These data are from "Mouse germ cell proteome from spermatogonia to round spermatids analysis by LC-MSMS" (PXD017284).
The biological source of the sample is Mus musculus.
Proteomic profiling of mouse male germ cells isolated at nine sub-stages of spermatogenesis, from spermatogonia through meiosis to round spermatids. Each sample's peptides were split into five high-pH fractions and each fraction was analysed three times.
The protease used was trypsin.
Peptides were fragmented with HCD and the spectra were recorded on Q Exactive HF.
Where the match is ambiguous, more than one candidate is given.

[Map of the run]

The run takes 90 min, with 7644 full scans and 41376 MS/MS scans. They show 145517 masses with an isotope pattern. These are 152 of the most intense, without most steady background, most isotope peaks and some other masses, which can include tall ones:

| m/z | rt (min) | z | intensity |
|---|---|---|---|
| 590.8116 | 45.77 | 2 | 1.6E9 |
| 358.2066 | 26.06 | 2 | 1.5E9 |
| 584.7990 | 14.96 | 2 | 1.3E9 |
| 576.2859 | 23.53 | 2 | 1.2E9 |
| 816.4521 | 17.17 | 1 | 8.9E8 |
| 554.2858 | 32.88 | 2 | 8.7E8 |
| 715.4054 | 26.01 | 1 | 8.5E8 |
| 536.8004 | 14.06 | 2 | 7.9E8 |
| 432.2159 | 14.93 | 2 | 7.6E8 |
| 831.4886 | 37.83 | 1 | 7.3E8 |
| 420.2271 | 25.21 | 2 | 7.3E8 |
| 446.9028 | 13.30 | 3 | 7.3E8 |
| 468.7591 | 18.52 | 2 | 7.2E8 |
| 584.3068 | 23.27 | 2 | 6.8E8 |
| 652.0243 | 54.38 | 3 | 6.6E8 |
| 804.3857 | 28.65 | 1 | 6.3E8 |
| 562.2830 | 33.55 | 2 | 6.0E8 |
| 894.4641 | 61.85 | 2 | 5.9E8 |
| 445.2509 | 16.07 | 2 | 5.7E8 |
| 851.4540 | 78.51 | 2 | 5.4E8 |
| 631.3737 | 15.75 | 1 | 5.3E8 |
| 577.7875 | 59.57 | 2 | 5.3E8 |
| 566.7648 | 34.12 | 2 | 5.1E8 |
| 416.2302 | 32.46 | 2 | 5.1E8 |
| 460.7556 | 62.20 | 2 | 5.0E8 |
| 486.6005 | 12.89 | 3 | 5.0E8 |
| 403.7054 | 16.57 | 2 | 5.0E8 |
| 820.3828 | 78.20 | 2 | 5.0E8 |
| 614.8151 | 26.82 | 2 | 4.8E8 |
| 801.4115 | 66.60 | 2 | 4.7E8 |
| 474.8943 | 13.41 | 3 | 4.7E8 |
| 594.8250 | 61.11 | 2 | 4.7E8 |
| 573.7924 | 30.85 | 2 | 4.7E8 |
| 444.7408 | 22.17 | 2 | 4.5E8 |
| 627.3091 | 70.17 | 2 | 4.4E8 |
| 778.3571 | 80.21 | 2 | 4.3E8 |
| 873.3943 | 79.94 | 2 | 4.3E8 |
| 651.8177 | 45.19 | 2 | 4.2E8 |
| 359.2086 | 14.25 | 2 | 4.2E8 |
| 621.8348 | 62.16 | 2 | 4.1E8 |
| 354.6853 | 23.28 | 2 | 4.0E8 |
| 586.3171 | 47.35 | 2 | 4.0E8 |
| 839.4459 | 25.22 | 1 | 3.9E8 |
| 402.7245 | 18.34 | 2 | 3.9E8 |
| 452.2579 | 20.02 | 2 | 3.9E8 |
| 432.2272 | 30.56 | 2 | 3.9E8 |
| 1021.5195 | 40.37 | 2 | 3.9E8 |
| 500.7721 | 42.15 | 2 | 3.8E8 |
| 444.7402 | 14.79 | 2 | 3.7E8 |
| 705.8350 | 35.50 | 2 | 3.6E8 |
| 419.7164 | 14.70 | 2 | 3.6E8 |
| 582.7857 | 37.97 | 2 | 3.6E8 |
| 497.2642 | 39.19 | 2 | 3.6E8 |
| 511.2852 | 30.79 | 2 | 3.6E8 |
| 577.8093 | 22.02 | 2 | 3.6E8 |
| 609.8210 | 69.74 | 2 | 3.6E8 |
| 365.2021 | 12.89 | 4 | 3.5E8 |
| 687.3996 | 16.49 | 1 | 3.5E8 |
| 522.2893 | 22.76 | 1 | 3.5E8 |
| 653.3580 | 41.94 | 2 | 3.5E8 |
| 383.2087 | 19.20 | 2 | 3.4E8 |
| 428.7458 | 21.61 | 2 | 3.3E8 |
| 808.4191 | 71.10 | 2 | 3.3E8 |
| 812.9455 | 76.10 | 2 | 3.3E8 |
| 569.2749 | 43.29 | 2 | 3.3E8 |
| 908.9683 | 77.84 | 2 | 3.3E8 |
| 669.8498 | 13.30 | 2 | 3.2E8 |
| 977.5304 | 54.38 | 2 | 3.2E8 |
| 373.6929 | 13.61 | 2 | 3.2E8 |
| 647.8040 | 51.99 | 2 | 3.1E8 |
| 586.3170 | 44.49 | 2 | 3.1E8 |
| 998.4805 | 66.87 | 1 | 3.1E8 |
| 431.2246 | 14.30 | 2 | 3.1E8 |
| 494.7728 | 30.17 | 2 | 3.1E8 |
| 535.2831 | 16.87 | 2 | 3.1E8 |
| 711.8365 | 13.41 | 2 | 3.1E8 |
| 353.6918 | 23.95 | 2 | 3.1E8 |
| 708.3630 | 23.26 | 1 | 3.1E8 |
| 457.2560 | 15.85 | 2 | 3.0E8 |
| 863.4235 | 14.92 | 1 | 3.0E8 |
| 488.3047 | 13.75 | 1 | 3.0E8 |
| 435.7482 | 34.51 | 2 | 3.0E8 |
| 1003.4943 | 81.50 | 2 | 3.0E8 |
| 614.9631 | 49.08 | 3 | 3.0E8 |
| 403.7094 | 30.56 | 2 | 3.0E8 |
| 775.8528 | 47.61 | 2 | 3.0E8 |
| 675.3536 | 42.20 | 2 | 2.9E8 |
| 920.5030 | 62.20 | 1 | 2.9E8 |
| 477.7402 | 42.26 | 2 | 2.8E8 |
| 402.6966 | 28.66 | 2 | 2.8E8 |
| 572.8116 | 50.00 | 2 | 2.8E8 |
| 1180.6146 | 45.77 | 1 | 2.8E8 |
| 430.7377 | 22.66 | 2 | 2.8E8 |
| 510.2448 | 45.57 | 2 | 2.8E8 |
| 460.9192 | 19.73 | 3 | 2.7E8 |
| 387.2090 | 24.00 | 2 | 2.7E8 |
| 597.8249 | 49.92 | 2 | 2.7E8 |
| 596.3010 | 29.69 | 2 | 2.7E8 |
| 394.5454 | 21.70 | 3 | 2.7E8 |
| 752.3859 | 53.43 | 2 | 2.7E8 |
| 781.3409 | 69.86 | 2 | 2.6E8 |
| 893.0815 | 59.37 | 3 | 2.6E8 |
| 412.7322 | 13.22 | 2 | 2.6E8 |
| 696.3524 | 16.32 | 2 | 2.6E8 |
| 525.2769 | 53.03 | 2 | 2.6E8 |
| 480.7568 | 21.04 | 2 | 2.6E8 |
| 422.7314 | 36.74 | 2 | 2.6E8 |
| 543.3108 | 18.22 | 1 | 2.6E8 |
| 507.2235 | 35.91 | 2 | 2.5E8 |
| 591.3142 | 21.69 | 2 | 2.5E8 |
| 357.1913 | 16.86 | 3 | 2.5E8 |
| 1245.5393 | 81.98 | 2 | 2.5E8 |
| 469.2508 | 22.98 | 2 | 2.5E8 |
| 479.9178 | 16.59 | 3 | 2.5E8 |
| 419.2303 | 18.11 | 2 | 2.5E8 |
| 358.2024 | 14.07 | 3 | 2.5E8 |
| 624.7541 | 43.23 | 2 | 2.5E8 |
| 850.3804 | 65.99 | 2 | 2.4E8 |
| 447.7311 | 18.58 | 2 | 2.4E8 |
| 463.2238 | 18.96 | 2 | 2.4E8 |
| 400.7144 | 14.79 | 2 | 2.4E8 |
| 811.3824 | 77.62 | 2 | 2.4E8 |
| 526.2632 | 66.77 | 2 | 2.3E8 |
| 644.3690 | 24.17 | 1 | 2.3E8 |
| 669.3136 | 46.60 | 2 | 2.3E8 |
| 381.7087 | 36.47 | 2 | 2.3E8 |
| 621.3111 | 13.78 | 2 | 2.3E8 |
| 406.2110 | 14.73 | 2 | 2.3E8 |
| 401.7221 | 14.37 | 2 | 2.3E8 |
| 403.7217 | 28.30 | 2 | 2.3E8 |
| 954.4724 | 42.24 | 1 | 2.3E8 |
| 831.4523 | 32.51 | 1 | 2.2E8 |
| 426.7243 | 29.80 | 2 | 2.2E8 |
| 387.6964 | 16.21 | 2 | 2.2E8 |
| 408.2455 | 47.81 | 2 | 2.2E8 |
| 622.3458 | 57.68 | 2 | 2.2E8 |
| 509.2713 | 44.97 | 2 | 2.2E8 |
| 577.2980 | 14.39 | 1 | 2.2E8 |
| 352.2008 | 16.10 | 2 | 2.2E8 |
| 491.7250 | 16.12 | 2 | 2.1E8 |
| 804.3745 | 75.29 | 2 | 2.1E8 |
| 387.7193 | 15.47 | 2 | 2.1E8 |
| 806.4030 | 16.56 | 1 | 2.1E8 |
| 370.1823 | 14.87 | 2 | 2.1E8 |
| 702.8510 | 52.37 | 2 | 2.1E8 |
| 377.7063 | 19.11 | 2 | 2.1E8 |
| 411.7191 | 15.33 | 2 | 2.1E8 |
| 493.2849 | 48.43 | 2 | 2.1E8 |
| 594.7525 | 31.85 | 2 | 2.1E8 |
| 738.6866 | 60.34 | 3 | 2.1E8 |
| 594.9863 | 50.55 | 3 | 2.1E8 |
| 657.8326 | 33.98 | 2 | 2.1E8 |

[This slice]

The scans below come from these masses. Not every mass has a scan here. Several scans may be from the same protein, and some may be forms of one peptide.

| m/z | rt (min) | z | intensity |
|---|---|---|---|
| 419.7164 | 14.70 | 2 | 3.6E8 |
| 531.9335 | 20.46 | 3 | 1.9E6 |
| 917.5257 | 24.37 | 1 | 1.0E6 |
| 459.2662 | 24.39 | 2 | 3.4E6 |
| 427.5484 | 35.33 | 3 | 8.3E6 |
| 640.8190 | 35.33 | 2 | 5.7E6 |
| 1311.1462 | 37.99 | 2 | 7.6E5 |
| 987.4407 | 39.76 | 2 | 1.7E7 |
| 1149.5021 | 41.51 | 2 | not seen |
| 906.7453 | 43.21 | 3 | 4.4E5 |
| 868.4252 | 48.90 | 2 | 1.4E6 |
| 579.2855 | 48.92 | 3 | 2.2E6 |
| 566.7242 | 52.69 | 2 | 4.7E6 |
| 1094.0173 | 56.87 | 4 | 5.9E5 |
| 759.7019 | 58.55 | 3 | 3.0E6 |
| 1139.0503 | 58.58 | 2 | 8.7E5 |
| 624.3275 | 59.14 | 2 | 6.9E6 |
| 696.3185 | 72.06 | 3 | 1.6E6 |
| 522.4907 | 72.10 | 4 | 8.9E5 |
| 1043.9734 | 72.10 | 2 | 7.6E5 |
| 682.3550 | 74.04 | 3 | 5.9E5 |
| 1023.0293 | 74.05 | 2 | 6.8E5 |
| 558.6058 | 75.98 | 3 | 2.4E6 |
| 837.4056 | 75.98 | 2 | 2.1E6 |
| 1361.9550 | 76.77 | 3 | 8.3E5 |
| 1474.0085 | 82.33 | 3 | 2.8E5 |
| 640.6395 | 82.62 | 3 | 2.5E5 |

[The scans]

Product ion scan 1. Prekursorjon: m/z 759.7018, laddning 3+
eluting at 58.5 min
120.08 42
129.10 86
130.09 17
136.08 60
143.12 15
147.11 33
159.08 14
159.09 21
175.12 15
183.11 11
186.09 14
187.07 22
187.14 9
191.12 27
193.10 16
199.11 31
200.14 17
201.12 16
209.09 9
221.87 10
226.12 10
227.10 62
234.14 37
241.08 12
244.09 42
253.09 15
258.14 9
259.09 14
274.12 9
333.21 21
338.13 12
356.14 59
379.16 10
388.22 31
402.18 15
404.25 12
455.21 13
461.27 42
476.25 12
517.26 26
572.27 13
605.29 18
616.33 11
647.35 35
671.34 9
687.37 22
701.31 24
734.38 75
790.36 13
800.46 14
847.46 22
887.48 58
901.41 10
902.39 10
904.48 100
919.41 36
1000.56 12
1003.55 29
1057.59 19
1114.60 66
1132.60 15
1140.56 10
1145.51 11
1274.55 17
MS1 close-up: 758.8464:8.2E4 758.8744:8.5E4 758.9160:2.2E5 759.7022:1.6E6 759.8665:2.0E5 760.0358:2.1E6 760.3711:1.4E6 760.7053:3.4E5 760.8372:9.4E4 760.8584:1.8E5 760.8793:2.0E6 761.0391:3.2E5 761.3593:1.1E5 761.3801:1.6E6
Best candidate: AFKEEGQEPEEVGISWGAVSK
Estimated confidence: 0.98
Not ruled out: none close
Peak assignments: F immonium at 120.08; y1-H2O at 129.10; y1-NH3 at 130.09; y1 at 147.11; EG-CO internal at 159.08; W immonium at 159.09; IS-H2O internal at 183.11; GQ internal at 186.09; EG internal at 187.07; a2 at 191.12; EP-CO internal at 199.11; IS internal at 201.12; EP-H2O internal at 209.09; EP internal at 227.10; y2 at 234.14; EE-H2O internal at 241.08; KE internal at 258.14; EE internal at 259.09; SW internal at 274.12; y3 at 333.21; EPE-H2O internal at 338.13; EPE internal at 356.14; SWGA internal at 402.18; y4 at 404.25; y5 at 461.27; b4 at 476.25; b5 at 605.29; y6 at 647.35; y7 at 734.38; b7 at 790.36; y8 at 847.46; b8-H2O at 901.41; b8-NH3 at 902.39; y9 at 904.48; b8 at 919.41; y10 at 1003.55; y11 at 1132.60; b10 at 1145.51; b11 at 1274.55

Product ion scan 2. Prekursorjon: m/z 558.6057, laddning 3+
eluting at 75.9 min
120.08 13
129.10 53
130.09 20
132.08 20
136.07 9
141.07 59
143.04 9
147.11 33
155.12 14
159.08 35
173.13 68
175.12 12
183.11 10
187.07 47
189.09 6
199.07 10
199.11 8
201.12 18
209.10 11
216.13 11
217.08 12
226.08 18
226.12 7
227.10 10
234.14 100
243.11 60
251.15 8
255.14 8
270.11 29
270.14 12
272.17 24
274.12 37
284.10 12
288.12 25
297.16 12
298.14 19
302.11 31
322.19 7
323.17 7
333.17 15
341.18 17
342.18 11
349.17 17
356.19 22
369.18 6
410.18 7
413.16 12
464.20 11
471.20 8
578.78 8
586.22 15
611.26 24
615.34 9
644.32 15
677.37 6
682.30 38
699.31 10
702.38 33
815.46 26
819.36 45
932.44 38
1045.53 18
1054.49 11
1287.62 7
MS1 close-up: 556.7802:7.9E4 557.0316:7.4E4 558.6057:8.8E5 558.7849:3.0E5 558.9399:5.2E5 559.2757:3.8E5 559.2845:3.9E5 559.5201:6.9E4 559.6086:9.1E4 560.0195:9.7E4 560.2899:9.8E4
Best candidate: ADTVNQILHAFDDSK
Estimated confidence: 0.99
Not ruled out: none close
Peak assignments: F immonium at 120.08; y1-H2O at 129.10; y1-NH3 at 130.09; y1 at 147.11; a2 at 159.08; TV-CO internal at 173.13; TV-H2O internal at 183.11; b2 at 187.07; DT-CO internal at 189.09; DT-H2O internal at 199.07; TV internal at 201.12; HA internal at 209.10; y2-H2O at 216.13; DT internal at 217.08; y2 at 234.14; NQ internal at 243.11; LH internal at 251.15; b3-H2O at 270.11; b3 at 288.12; LHA internal at 322.19; VNQ internal at 342.18; y3 at 349.17; NQI internal at 356.19; b4-H2O at 369.18; y7++ at 410.18; y4 at 464.20; HAFD internal at 471.20; y10-NH3++ at 578.78; y5 at 611.26; y11++ at 644.32; y6 at 682.30; y7 at 819.36; y8 at 932.44; y9 at 1045.53; y11 at 1287.62

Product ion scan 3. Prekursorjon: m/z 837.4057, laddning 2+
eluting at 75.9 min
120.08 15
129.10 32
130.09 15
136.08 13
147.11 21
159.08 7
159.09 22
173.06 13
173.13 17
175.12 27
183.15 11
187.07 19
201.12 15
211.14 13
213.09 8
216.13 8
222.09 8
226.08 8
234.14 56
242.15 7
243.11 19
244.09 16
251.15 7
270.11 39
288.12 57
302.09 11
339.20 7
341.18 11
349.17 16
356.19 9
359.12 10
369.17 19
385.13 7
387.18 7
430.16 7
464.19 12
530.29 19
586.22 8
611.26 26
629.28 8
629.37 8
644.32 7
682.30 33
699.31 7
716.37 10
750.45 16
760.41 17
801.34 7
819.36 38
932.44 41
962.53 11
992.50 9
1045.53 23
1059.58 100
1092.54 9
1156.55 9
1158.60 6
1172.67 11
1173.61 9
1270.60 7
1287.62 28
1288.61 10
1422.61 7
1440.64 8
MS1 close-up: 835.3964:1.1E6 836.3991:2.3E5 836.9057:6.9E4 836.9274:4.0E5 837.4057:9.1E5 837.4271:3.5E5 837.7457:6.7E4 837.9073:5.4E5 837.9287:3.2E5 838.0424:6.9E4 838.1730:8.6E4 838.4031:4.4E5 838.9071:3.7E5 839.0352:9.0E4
The same neutral mass as scan 2, in a different charge state and at about the same time. Shared peaks include that scan's y4, y5, y6, y7, y8, y9, y11 and y11++.
Best candidate: ADTVNQILHAFDDSK
Estimated confidence: 0.99
Not ruled out: none close
Peak assignments: F immonium at 120.08; y1-H2O at 129.10; y1-NH3 at 130.09; y1 at 147.11; a2 at 159.08; TV-CO internal at 173.13; b2 at 187.07; TV internal at 201.12; y2-H2O at 216.13; y2 at 234.14; QI internal at 242.15; NQ internal at 243.11; LH internal at 251.15; b3-H2O at 270.11; b3 at 288.12; y3 at 349.17; NQI internal at 356.19; b4-H2O at 369.17; b4 at 387.18; y4 at 464.19; y5 at 611.26; b6 at 629.28; y11++ at 644.32; y6 at 682.30; y7-H2O at 801.34; y7 at 819.36; y8 at 932.44; b9 at 992.50; y9 at 1045.53; y10-NH3 at 1156.55; y11-NH3 at 1270.60; y11 at 1287.62

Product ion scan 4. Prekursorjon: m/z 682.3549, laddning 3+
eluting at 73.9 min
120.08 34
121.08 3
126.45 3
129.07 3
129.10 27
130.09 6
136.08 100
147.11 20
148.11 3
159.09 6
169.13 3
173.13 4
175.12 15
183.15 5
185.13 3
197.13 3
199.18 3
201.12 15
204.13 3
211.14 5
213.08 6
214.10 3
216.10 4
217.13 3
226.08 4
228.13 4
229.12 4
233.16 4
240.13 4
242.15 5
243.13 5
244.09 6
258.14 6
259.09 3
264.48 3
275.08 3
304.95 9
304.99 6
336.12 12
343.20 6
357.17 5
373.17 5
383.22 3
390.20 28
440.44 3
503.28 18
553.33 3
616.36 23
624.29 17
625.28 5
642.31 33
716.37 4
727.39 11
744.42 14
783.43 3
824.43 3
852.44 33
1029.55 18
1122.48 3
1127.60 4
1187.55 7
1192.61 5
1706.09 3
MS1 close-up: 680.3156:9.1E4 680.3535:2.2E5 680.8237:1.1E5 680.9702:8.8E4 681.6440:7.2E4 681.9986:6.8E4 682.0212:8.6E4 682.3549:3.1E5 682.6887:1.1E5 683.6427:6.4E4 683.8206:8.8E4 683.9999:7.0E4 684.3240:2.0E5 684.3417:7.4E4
Best candidate: KVDPDSPLYGDLQLLNEK at M+1
Estimated confidence: 0.99
Not ruled out: none close
Peak assignments: y1-H2O at 129.10; y1-NH3 at 130.09; Y immonium at 136.08; y1 at 147.11; DL-CO internal at 201.12; b2-NH3 at 211.14; DP internal at 213.08; NE-CO internal at 216.10; NE-H2O internal at 226.08; LN internal at 228.13; DL internal at 229.12; LQ internal at 242.15; NE internal at 244.09; y2-H2O at 258.14; YGD internal at 336.12; b3 at 343.20; DLQ internal at 357.17; y3-NH3 at 373.17; y3 at 390.20; y4 at 503.28; y5 at 616.36; b6-H2O at 624.29; b6-NH3 at 625.28; b6 at 642.31; y6-NH3 at 727.39; y6 at 744.42; b8 at 852.44; y9 at 1029.55; b11 at 1187.55; y10 at 1192.61

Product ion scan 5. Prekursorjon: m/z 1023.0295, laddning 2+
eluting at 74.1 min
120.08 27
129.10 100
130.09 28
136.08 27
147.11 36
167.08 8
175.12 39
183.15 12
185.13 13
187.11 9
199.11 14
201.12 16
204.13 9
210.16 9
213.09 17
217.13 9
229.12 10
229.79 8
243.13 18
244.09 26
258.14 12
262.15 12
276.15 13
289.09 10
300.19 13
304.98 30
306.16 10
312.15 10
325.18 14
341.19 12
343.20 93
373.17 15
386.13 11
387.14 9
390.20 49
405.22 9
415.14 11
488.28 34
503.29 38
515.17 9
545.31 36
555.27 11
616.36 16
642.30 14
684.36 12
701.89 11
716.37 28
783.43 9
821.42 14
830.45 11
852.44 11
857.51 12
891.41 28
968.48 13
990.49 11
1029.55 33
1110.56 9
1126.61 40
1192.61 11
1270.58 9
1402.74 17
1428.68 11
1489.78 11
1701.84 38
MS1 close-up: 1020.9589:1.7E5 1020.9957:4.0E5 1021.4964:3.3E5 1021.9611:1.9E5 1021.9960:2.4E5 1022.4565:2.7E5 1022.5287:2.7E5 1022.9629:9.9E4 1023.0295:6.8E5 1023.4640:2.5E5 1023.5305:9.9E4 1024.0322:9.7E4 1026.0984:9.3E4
Best candidate: KVDPDSPLYGDLQLLNEK at M+1
Estimated confidence: 0.99
Not ruled out: none close
Peak assignments: y1-H2O at 129.10; y1-NH3 at 130.09; Y immonium at 136.08; y1 at 147.11; DL-CO internal at 201.12; b2-H2O at 210.16; DP internal at 213.09; DL internal at 229.12; NE internal at 244.09; y2-H2O at 258.14; y2 at 276.15; VDP internal at 312.15; b3-H2O at 325.18; b3 at 343.20; y3-NH3 at 373.17; y3 at 390.20; DPDS internal at 415.14; y4 at 503.29; b5 at 555.27; y5 at 616.36; b6 at 642.30; y12++ at 701.89; b8 at 852.44; y7 at 857.51; y9 at 1029.55; y10 at 1192.61; y12 at 1402.74; b13 at 1428.68; y13 at 1489.78; y15 at 1701.84

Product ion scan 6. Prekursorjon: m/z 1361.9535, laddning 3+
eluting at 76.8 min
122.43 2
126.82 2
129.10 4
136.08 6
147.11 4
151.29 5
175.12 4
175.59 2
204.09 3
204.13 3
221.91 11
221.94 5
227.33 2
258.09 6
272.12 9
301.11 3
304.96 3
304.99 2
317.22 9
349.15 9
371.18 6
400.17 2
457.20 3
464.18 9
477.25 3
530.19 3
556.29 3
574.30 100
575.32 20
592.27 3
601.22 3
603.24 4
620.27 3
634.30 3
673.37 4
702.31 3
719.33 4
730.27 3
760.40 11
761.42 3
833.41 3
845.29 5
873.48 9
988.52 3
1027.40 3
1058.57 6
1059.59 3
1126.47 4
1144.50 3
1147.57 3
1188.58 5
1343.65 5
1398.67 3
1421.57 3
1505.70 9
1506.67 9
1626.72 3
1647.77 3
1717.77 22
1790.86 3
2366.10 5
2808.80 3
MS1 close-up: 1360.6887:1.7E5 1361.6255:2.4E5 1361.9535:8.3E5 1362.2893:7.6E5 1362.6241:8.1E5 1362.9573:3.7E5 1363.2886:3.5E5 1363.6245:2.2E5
Best candidate: YGQDGVVILQSSQDRDTMDTGVPDGMEAEDLSVPC(cam)LGK at M+1
Estimated confidence: 0.90
Not ruled out: none close
Peak assignments: y1-H2O at 129.10; Y immonium at 136.08; y1 at 147.11; y2 at 204.13; PC(cam) internal at 258.09; DGV internal at 272.12; GQD internal at 301.11; y3 at 317.22; b3 at 349.15; b4 at 464.18; y4 at 477.25; PDGME internal at 530.19; y5 at 574.30; a6 at 592.27; PDGMEA internal at 601.22; b6-NH3 at 603.24; b6 at 620.27; y6 at 673.37; b7-NH3 at 702.31; b7 at 719.33; y7 at 760.40; y8 at 873.48; y9 at 988.52; y11 at 1188.58; y14 at 1505.70; y16 at 1717.77; b22 at 2366.10

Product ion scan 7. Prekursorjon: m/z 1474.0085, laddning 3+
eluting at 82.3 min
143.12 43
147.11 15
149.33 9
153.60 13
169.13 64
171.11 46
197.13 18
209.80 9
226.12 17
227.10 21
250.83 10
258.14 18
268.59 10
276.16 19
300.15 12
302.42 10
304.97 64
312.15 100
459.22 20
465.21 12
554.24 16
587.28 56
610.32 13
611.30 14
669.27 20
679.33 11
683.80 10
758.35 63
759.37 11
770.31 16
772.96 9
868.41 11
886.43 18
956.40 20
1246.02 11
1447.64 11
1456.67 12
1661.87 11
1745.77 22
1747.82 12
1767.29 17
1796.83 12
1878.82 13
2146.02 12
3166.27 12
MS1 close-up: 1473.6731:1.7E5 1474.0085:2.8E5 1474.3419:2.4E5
Best candidate: GLEPVDFQPQAGFAADGVESGTVFSDINLQEKDWTDYDEK at M+2
Estimated confidence: 0.80
Not ruled out: GLEPVDFQPQ(deam)AGFAADGVESGTVFSDINLQEKDWTDYDEK at M+1, probability 0.05; something unlisted, probability 0.15
The extra dalton could be deamidation or an isotope peak.
Peak assignments under the best match: a2 at 143.12; y1 at 147.11; b2 at 171.11; y2-H2O at 258.14; y2 at 276.16; b3 at 300.15; PVD internal at 312.15; PVDF internal at 459.22; y4 at 554.24; PVDFQ internal at 587.28; b6 at 611.30; y5 at 669.27; y6 at 770.31; b8-H2O at 868.41; b8 at 886.43; y7 at 956.40; y14 at 1796.83

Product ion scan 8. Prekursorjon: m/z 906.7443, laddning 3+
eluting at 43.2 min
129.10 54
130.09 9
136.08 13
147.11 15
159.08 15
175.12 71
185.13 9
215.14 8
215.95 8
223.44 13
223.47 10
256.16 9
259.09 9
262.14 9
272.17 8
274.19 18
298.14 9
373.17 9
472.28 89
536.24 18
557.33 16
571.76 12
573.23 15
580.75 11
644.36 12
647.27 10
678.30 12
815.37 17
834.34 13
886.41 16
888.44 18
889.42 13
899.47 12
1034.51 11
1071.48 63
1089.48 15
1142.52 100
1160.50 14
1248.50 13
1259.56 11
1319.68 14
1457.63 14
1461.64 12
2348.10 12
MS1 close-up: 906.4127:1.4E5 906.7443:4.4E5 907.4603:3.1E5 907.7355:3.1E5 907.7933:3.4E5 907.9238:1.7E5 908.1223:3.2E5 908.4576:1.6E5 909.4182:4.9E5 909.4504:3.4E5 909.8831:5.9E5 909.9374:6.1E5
Best candidate: SAEESSKDPSAAVSDLAGGAAHTESADR at M+2
Estimated confidence: 0.90
Not ruled out: none close
Peak assignments: b2 at 159.08; y1 at 175.12; LA internal at 185.13; EE internal at 259.09; AVSD internal at 373.17; y11++ at 536.24; y12++ at 571.76; b12++ at 580.75; y6 at 678.30; y7 at 815.37; b8 at 834.34; y8 at 886.41; y11 at 1071.48; b11 at 1089.48; y12 at 1142.52; b12 at 1160.50; b13 at 1259.56; y15 at 1457.63; b15 at 1461.64

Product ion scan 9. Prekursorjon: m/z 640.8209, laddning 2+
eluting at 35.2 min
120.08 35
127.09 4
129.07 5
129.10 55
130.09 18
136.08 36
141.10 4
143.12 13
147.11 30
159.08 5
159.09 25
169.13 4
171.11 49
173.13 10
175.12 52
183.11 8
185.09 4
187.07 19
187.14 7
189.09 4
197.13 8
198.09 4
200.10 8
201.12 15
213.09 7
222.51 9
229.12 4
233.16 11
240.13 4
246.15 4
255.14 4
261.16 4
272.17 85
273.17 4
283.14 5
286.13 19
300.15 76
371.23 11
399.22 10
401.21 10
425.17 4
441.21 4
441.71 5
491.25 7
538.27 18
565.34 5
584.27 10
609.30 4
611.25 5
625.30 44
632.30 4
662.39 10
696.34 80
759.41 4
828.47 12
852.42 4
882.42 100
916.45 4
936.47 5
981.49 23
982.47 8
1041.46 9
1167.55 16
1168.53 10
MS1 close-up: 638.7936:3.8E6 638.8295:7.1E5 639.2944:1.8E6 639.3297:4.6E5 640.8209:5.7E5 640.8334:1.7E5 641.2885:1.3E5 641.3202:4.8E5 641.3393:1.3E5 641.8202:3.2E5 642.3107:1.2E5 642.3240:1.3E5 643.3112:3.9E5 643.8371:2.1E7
Best candidate: IGEVWASHEPR
Estimated confidence: 0.99
Not ruled out: none close
Peak assignments: a2 at 143.12; AS internal at 159.08; W immonium at 159.09; b2 at 171.11; y1 at 175.12; GE internal at 187.07; EV-CO internal at 201.12; EV internal at 229.12; y2-NH3 at 255.14; y2 at 272.17; b3 at 300.15; a4 at 371.23; b4 at 399.22; y3 at 401.21; ASHE internal at 425.17; y7++ at 441.71; y8++ at 491.25; y4 at 538.27; y10++ at 584.27; y5 at 625.30; y6 at 696.34; y7 at 882.42; y8 at 981.49; y10 at 1167.55

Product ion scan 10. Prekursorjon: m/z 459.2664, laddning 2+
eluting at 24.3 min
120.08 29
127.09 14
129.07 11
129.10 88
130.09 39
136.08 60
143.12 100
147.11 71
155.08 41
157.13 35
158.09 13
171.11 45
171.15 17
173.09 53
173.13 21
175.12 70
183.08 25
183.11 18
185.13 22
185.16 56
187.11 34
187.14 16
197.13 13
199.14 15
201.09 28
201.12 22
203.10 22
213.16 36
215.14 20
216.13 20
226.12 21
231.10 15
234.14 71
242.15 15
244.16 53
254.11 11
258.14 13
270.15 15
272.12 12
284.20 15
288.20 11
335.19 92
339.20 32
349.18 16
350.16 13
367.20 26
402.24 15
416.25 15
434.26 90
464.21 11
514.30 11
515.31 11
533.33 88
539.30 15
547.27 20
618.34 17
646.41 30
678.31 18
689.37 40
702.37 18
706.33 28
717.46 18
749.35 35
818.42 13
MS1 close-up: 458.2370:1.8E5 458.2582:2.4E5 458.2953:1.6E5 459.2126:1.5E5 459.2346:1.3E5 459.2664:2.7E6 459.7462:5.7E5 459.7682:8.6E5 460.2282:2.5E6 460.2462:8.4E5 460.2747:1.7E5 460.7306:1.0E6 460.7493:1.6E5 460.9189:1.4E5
Best candidate: EAALVVTSK
Estimated confidence: 0.99
Not ruled out: none close
Peak assignments: y1-H2O at 129.10; y1-NH3 at 130.09; y1 at 147.11; a2 at 173.09; b2-H2O at 183.08; b2 at 201.09; y2-H2O at 216.13; y2 at 234.14; b3-H2O at 254.11; b3 at 272.12; ALV internal at 284.20; y3 at 335.19; b4-H2O at 367.20; y4-H2O at 416.25; y4 at 434.26; y5 at 533.33; y6 at 646.41

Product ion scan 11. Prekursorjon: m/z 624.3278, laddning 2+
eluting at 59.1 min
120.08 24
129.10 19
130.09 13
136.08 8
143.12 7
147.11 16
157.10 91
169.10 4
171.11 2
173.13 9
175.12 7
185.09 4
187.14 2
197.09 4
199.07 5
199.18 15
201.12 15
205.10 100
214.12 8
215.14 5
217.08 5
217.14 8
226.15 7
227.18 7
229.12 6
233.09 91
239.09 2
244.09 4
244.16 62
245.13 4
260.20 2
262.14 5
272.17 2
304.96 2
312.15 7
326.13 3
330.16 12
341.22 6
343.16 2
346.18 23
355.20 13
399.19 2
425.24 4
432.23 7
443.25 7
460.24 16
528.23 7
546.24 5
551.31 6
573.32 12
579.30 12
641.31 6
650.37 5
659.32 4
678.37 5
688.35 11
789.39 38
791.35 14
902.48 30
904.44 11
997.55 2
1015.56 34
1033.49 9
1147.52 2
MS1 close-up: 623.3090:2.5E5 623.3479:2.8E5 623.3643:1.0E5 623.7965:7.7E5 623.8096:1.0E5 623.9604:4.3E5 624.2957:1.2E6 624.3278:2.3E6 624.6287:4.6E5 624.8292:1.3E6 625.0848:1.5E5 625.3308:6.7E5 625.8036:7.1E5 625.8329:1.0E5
Best candidate: TMLLTDISEPK
Estimated confidence: 0.99
Not ruled out: none close
Peak assignments: y1-H2O at 129.10; y1-NH3 at 130.09; y1 at 147.11; IS-CO internal at 173.13; LT-CO internal at 187.14; TD-H2O internal at 199.07; LL-CO internal at 199.18; IS internal at 201.12; a2 at 205.10; LT internal at 215.14; TD internal at 217.08; ML-CO internal at 217.14; y2-H2O at 226.15; LL internal at 227.18; DI internal at 229.12; b2 at 233.09; y2 at 244.16; ML internal at 245.13; LTD-H2O internal at 312.15; LTD internal at 330.16; b3 at 346.18; y3-H2O at 355.20; LLTD internal at 443.25; y4 at 460.24; y5 at 573.32; y6 at 688.35; y7 at 789.39; y8 at 902.48; y9-H2O at 997.55; y9 at 1015.56

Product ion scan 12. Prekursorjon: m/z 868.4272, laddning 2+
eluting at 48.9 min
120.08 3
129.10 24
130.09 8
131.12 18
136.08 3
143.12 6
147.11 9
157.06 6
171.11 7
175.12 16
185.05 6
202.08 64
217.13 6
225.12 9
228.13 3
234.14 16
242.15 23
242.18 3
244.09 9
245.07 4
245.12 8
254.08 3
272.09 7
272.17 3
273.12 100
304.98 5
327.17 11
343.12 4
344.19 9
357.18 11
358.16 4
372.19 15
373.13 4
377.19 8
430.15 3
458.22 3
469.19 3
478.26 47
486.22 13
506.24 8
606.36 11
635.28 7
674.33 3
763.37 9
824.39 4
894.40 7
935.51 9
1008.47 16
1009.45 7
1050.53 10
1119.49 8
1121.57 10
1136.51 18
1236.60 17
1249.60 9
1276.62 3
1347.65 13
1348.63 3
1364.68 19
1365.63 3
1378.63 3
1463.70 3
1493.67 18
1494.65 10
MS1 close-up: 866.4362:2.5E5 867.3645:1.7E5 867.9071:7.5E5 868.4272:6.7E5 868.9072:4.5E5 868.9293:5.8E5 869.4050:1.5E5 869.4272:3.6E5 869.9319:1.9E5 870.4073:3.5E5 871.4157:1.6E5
Best candidate: SNAVQDADSELKPFSK
Estimated confidence: 0.99
Not ruled out: none close
Peak assignments: F immonium at 120.08; y1-H2O at 129.10; y1-NH3 at 130.09; AV-CO internal at 143.12; y1 at 147.11; AV internal at 171.11; b2-NH3 at 185.05; b2 at 202.08; VQ internal at 228.13; y2 at 234.14; LK internal at 242.18; QD internal at 244.09; a3 at 245.12; b3 at 273.12; a4 at 344.19; b4 at 372.19; QDAD internal at 430.15; y4 at 478.26; y5 at 606.36; y12-NH3++ at 674.33; y8 at 935.51; y9 at 1050.53; y10 at 1121.57; y11 at 1236.60; y12-NH3 at 1347.65; y12 at 1364.68

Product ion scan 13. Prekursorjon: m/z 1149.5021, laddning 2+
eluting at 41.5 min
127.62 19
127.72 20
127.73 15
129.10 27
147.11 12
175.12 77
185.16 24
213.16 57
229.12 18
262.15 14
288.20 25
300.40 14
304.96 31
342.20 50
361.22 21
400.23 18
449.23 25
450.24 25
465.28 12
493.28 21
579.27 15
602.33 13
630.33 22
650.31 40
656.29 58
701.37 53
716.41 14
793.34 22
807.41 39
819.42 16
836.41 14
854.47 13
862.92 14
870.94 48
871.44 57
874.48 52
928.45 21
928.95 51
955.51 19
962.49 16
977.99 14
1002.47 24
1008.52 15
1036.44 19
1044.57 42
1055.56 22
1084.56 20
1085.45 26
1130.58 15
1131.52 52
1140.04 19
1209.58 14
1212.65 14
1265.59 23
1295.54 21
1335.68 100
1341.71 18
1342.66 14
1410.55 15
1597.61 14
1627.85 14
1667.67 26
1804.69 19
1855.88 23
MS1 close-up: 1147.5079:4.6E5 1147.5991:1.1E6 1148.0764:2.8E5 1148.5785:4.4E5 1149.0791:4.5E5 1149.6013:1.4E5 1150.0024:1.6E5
Best candidate: LLEHHAWDSGDGWHGYSSDK at M+1
Estimated confidence: 0.90
Not ruled out: none close
Peak assignments: y1-H2O at 129.10; y1 at 147.11; a4 at 465.28; b4 at 493.28; b5 at 630.33; y6 at 656.29; b6 at 701.37; y7 at 793.34; b8 at 1002.47; y9 at 1036.44; y12 at 1295.54; y13 at 1410.55; y15 at 1667.67

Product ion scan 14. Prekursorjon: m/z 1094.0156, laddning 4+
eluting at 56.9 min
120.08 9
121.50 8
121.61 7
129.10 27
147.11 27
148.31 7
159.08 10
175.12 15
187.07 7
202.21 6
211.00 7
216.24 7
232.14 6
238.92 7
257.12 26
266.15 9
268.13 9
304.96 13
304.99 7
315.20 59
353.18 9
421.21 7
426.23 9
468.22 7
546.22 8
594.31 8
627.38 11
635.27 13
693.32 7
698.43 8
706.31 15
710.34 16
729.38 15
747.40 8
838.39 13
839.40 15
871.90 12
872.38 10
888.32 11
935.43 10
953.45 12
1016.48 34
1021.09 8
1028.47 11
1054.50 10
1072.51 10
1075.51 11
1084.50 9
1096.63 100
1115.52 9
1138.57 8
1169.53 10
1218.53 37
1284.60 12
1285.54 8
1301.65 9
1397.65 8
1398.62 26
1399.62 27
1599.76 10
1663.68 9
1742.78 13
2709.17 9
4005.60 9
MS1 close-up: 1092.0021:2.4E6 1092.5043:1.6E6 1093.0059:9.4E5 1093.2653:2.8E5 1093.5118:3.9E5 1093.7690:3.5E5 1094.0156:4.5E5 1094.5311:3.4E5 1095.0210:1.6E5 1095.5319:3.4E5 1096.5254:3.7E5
Best candidate: no confident match

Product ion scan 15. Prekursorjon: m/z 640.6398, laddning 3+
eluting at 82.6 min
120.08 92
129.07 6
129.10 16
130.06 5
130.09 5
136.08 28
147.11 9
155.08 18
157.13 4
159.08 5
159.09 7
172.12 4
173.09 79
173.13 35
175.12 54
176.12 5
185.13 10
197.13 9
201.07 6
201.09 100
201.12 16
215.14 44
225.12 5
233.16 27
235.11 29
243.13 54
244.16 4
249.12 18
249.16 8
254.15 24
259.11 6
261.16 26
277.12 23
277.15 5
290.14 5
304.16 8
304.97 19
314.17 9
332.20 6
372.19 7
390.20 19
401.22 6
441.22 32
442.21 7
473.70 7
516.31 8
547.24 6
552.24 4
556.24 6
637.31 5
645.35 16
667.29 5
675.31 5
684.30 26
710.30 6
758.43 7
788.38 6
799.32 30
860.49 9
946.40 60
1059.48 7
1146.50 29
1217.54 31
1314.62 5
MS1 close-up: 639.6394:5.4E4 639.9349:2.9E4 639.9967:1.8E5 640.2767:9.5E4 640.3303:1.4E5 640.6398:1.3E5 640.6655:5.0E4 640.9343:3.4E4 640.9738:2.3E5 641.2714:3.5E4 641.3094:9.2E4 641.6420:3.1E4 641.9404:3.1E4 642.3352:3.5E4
Best candidate: AELEFLASIFDQDHER
Estimated confidence: 0.99
Not ruled out: none close
Peak assignments: F immonium at 120.08; LA-CO internal at 157.13; AS internal at 159.08; a2 at 173.09; SI-CO internal at 173.13; y1 at 175.12; y1 iso1 at 176.12; LA internal at 185.13; b2 at 201.09; SI internal at 201.12; EL-CO internal at 215.14; EL-H2O internal at 225.12; FL-CO internal at 233.16; EL internal at 243.13; EF-CO internal at 249.12; EF-H2O internal at 259.11; FL internal at 261.16; EF internal at 277.12; y2 at 304.16; b3 at 314.17; FLA internal at 332.20; LEF-H2O internal at 372.19; LEF internal at 390.20; y3 at 441.22; y7++ at 473.70; y4 at 556.24; y5 at 684.30; y6 at 799.32; y7 at 946.40; y8 at 1059.48; y9 at 1146.50; y10 at 1217.54

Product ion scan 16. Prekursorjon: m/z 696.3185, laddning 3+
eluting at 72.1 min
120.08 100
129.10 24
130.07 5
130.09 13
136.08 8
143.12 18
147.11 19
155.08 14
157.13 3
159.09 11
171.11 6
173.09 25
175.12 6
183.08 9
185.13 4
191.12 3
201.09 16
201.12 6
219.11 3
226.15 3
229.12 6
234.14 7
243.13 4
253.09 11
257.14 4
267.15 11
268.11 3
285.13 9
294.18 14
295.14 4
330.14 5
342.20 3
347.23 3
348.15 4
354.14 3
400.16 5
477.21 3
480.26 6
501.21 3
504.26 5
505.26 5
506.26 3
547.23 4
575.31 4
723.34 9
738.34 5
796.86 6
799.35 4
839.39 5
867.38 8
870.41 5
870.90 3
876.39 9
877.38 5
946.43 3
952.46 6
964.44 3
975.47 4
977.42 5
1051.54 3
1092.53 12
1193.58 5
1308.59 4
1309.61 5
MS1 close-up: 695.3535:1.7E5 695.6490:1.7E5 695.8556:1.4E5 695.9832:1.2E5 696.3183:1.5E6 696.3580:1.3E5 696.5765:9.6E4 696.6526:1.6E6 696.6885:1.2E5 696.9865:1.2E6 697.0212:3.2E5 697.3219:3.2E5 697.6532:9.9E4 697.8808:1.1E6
Best candidate: EAFFFHDTPKEEEWFK
Estimated confidence: 0.99
Not ruled out: none close
Peak assignments: F immonium at 120.08; y1-H2O at 129.10; y1-NH3 at 130.09; y1 at 147.11; W immonium at 159.09; a2 at 173.09; b2-H2O at 183.08; AF-CO internal at 191.12; b2 at 201.09; AF internal at 219.11; PK internal at 226.15; HD internal at 253.09; FH-CO internal at 257.14; FF-CO internal at 267.15; FH internal at 285.13; y2 at 294.18; FF internal at 295.14; b3-H2O at 330.14; b3 at 348.15; HDT internal at 354.14; FHD internal at 400.16; b4-H2O at 477.21; y3 at 480.26; FHDT internal at 501.21; FFHD internal at 547.23; y11++ at 723.34; y5 at 738.34; y12++ at 796.86; PKEEEW internal at 799.35; y6 at 867.38; y13++ at 870.41; b8-H2O at 977.42; y8 at 1092.53; y9 at 1193.58; y10 at 1308.59; y10 iso1 at 1309.61

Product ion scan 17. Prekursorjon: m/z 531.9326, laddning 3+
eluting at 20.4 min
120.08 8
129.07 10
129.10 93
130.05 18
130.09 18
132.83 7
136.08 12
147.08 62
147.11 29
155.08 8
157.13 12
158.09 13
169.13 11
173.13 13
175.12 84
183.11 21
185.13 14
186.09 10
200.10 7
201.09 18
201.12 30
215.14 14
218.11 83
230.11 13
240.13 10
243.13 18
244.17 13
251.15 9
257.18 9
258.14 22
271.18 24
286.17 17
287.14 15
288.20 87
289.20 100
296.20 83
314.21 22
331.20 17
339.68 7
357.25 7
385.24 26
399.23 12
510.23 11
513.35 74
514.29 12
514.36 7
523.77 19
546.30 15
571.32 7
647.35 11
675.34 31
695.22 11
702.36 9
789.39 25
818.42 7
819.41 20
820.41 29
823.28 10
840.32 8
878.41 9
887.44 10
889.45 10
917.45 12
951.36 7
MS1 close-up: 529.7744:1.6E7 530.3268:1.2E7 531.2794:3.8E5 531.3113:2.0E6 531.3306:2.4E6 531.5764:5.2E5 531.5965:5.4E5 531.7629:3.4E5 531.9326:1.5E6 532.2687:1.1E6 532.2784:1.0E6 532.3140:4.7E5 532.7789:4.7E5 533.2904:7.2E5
Best candidate: KEHDPVGQMVNNPK at M+1
Estimated confidence: 0.85
Not ruled out: something unlisted, probability 0.15
Peak assignments: y1-H2O at 129.10; y1-NH3 at 130.09; y1 at 147.11; b2-H2O at 240.13; y2 at 244.17; b2 at 258.14; b4 at 510.23; y5 at 571.32; y6 at 702.36; y8 at 887.44

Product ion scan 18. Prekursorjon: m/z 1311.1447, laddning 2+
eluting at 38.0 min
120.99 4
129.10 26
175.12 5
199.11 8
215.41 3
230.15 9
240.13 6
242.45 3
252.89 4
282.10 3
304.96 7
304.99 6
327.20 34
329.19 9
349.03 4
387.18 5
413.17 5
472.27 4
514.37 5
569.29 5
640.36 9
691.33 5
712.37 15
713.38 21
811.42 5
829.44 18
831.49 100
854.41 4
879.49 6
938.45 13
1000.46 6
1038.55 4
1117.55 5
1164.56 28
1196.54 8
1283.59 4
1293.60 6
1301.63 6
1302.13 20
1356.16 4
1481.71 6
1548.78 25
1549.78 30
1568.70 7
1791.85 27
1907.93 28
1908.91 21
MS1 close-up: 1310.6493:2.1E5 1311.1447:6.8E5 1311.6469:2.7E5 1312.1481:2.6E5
Best candidate: KDVSQGTLPSSGAVEPEPEPQGTPGR at M+1
Estimated confidence: 0.90
Not ruled out: none close
Peak assignments: y1 at 175.12; y3 at 329.19; y7 at 712.37; y7 iso1 at 713.38; b8-H2O at 811.42; b8 at 829.44; y9 at 938.45; y11 at 1164.56; y12 at 1293.60; p-H2O++ at 1301.63; p-NH3++ at 1302.13; y18 at 1791.85; b19 at 1908.91

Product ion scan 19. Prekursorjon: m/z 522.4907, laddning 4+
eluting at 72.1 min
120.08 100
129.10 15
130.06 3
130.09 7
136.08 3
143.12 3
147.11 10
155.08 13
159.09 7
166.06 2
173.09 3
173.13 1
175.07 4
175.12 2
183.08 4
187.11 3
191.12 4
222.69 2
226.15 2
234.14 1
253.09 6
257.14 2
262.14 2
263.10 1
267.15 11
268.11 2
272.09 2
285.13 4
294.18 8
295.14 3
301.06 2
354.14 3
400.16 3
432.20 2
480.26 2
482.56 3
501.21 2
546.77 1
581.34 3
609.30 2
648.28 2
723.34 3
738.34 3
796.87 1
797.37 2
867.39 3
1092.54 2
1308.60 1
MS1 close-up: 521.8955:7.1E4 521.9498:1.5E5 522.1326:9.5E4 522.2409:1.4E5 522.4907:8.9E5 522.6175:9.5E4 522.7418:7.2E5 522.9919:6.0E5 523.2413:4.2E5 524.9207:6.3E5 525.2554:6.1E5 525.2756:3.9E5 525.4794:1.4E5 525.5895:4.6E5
The same neutral mass as scan 16, at another charge and at about the same time. Shared peaks include scan 16's y2, y3, y5, y6, y8, y10, y11++ and y12++.
Best candidate: EAFFFHDTPKEEEWFK
Estimated confidence: 0.99
Not ruled out: none close
Peak assignments: F immonium at 120.08; y1-H2O at 129.10; y1-NH3 at 130.09; y1 at 147.11; W immonium at 159.09; a2 at 173.09; b2-H2O at 183.08; PK internal at 226.15; HD internal at 253.09; FH-CO internal at 257.14; FF-CO internal at 267.15; FH internal at 285.13; y2 at 294.18; FF internal at 295.14; HDT internal at 354.14; FHD internal at 400.16; FFH internal at 432.20; y3 at 480.26; y11+++ at 482.56; FHDT internal at 501.21; y8++ at 546.77; y4 at 609.30; y11++ at 723.34; y5 at 738.34; y12++ at 796.87; y12++ iso1 at 797.37; y6 at 867.39; y8 at 1092.54; y10 at 1308.60

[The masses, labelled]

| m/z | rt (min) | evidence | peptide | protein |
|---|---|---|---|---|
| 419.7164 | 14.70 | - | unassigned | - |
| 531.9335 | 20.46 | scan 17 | KEHDPVGQMVNNPK at M+1 | Cse1l |
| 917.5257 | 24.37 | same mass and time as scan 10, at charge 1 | EAALVVTSK | Ahctf1 |
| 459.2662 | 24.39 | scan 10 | EAALVVTSK | Ahctf1 |
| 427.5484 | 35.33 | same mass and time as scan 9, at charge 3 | IGEVWASHEPR | Ahctf1 |
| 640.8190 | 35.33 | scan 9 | IGEVWASHEPR | Ahctf1 |
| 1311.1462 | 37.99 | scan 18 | KDVSQGTLPSSGAVEPEPEPQGTPGR at M+1 | Ahctf1 |
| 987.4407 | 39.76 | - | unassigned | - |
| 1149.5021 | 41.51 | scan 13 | LLEHHAWDSGDGWHGYSSDK at M+1 | Safb2 |
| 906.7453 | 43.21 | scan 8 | SAEESSKDPSAAVSDLAGGAAHTESADR at M+2 | Ahctf1 |
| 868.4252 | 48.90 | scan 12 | SNAVQDADSELKPFSK | Zmym4 |
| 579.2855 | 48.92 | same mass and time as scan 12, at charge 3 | SNAVQDADSELKPFSK | Zmym4 |
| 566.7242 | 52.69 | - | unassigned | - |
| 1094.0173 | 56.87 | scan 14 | unassigned | - |
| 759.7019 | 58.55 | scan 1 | AFKEEGQEPEEVGISWGAVSK | Safb2 |
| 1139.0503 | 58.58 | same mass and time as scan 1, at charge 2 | AFKEEGQEPEEVGISWGAVSK | Safb2 |
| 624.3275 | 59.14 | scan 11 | TMLLTDISEPK | Ahctf1 |
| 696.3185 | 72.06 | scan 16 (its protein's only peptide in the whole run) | EAFFFHDTPKEEEWFK | Inpp5b (rests on one peptide) |
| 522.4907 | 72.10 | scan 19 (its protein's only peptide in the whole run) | EAFFFHDTPKEEEWFK | Inpp5b (rests on one peptide) |
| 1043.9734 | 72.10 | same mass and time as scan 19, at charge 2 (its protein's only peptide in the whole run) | EAFFFHDTPKEEEWFK | Inpp5b (rests on one peptide) |
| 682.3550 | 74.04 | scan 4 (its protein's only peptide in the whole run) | KVDPDSPLYGDLQLLNEK at M+1 | Expressed sequence AA414768 (A0ABJ3HP67) (rests on one peptide) |
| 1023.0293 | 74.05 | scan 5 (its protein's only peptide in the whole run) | KVDPDSPLYGDLQLLNEK at M+1 | Expressed sequence AA414768 (A0ABJ3HP67) (rests on one peptide) |
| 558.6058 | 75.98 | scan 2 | ADTVNQILHAFDDSK | Safb2 |
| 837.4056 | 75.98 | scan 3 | ADTVNQILHAFDDSK | Safb2 |
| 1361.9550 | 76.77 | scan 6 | YGQDGVVILQSSQDRDTMDTGVPDGMEAEDLSVPC(cam)LGK at M+1 | Safb2 |
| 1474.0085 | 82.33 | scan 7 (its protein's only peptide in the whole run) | GLEPVDFQPQAGFAADGVESGTVFSDINLQEKDWTDYDEK at M+2 (uncertain) | Czib (rests on one peptide) |
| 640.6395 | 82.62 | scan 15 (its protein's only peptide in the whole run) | AELEFLASIFDQDHER | Expressed sequence AA414768 (A0ABJ3HP67) (rests on one peptide) |

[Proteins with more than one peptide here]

- Scans 1, 2, 3, 6 and 13: 4 peptides of Scaffold attachment factor B2 (Safb2, Q80YR5). These scans cover residues 58-78, 106-158 and 851-870 of its 991 residues.
- Scans 4, 5 and 15: 2 peptides of Expressed sequence AA414768 (AA414768, A0ABJ3HP67). These scans cover residues 7-22 and 257-274 of its 387 residues.
- Scans 8, 9, 10, 11 and 18: 5 peptides of Protein ELYS (Ahctf1, Q8CJF7). These scans cover residues 1062-1072, 1802-1827, 2014-2022, 2029-2056 and 2080-2090 of its 2243 residues.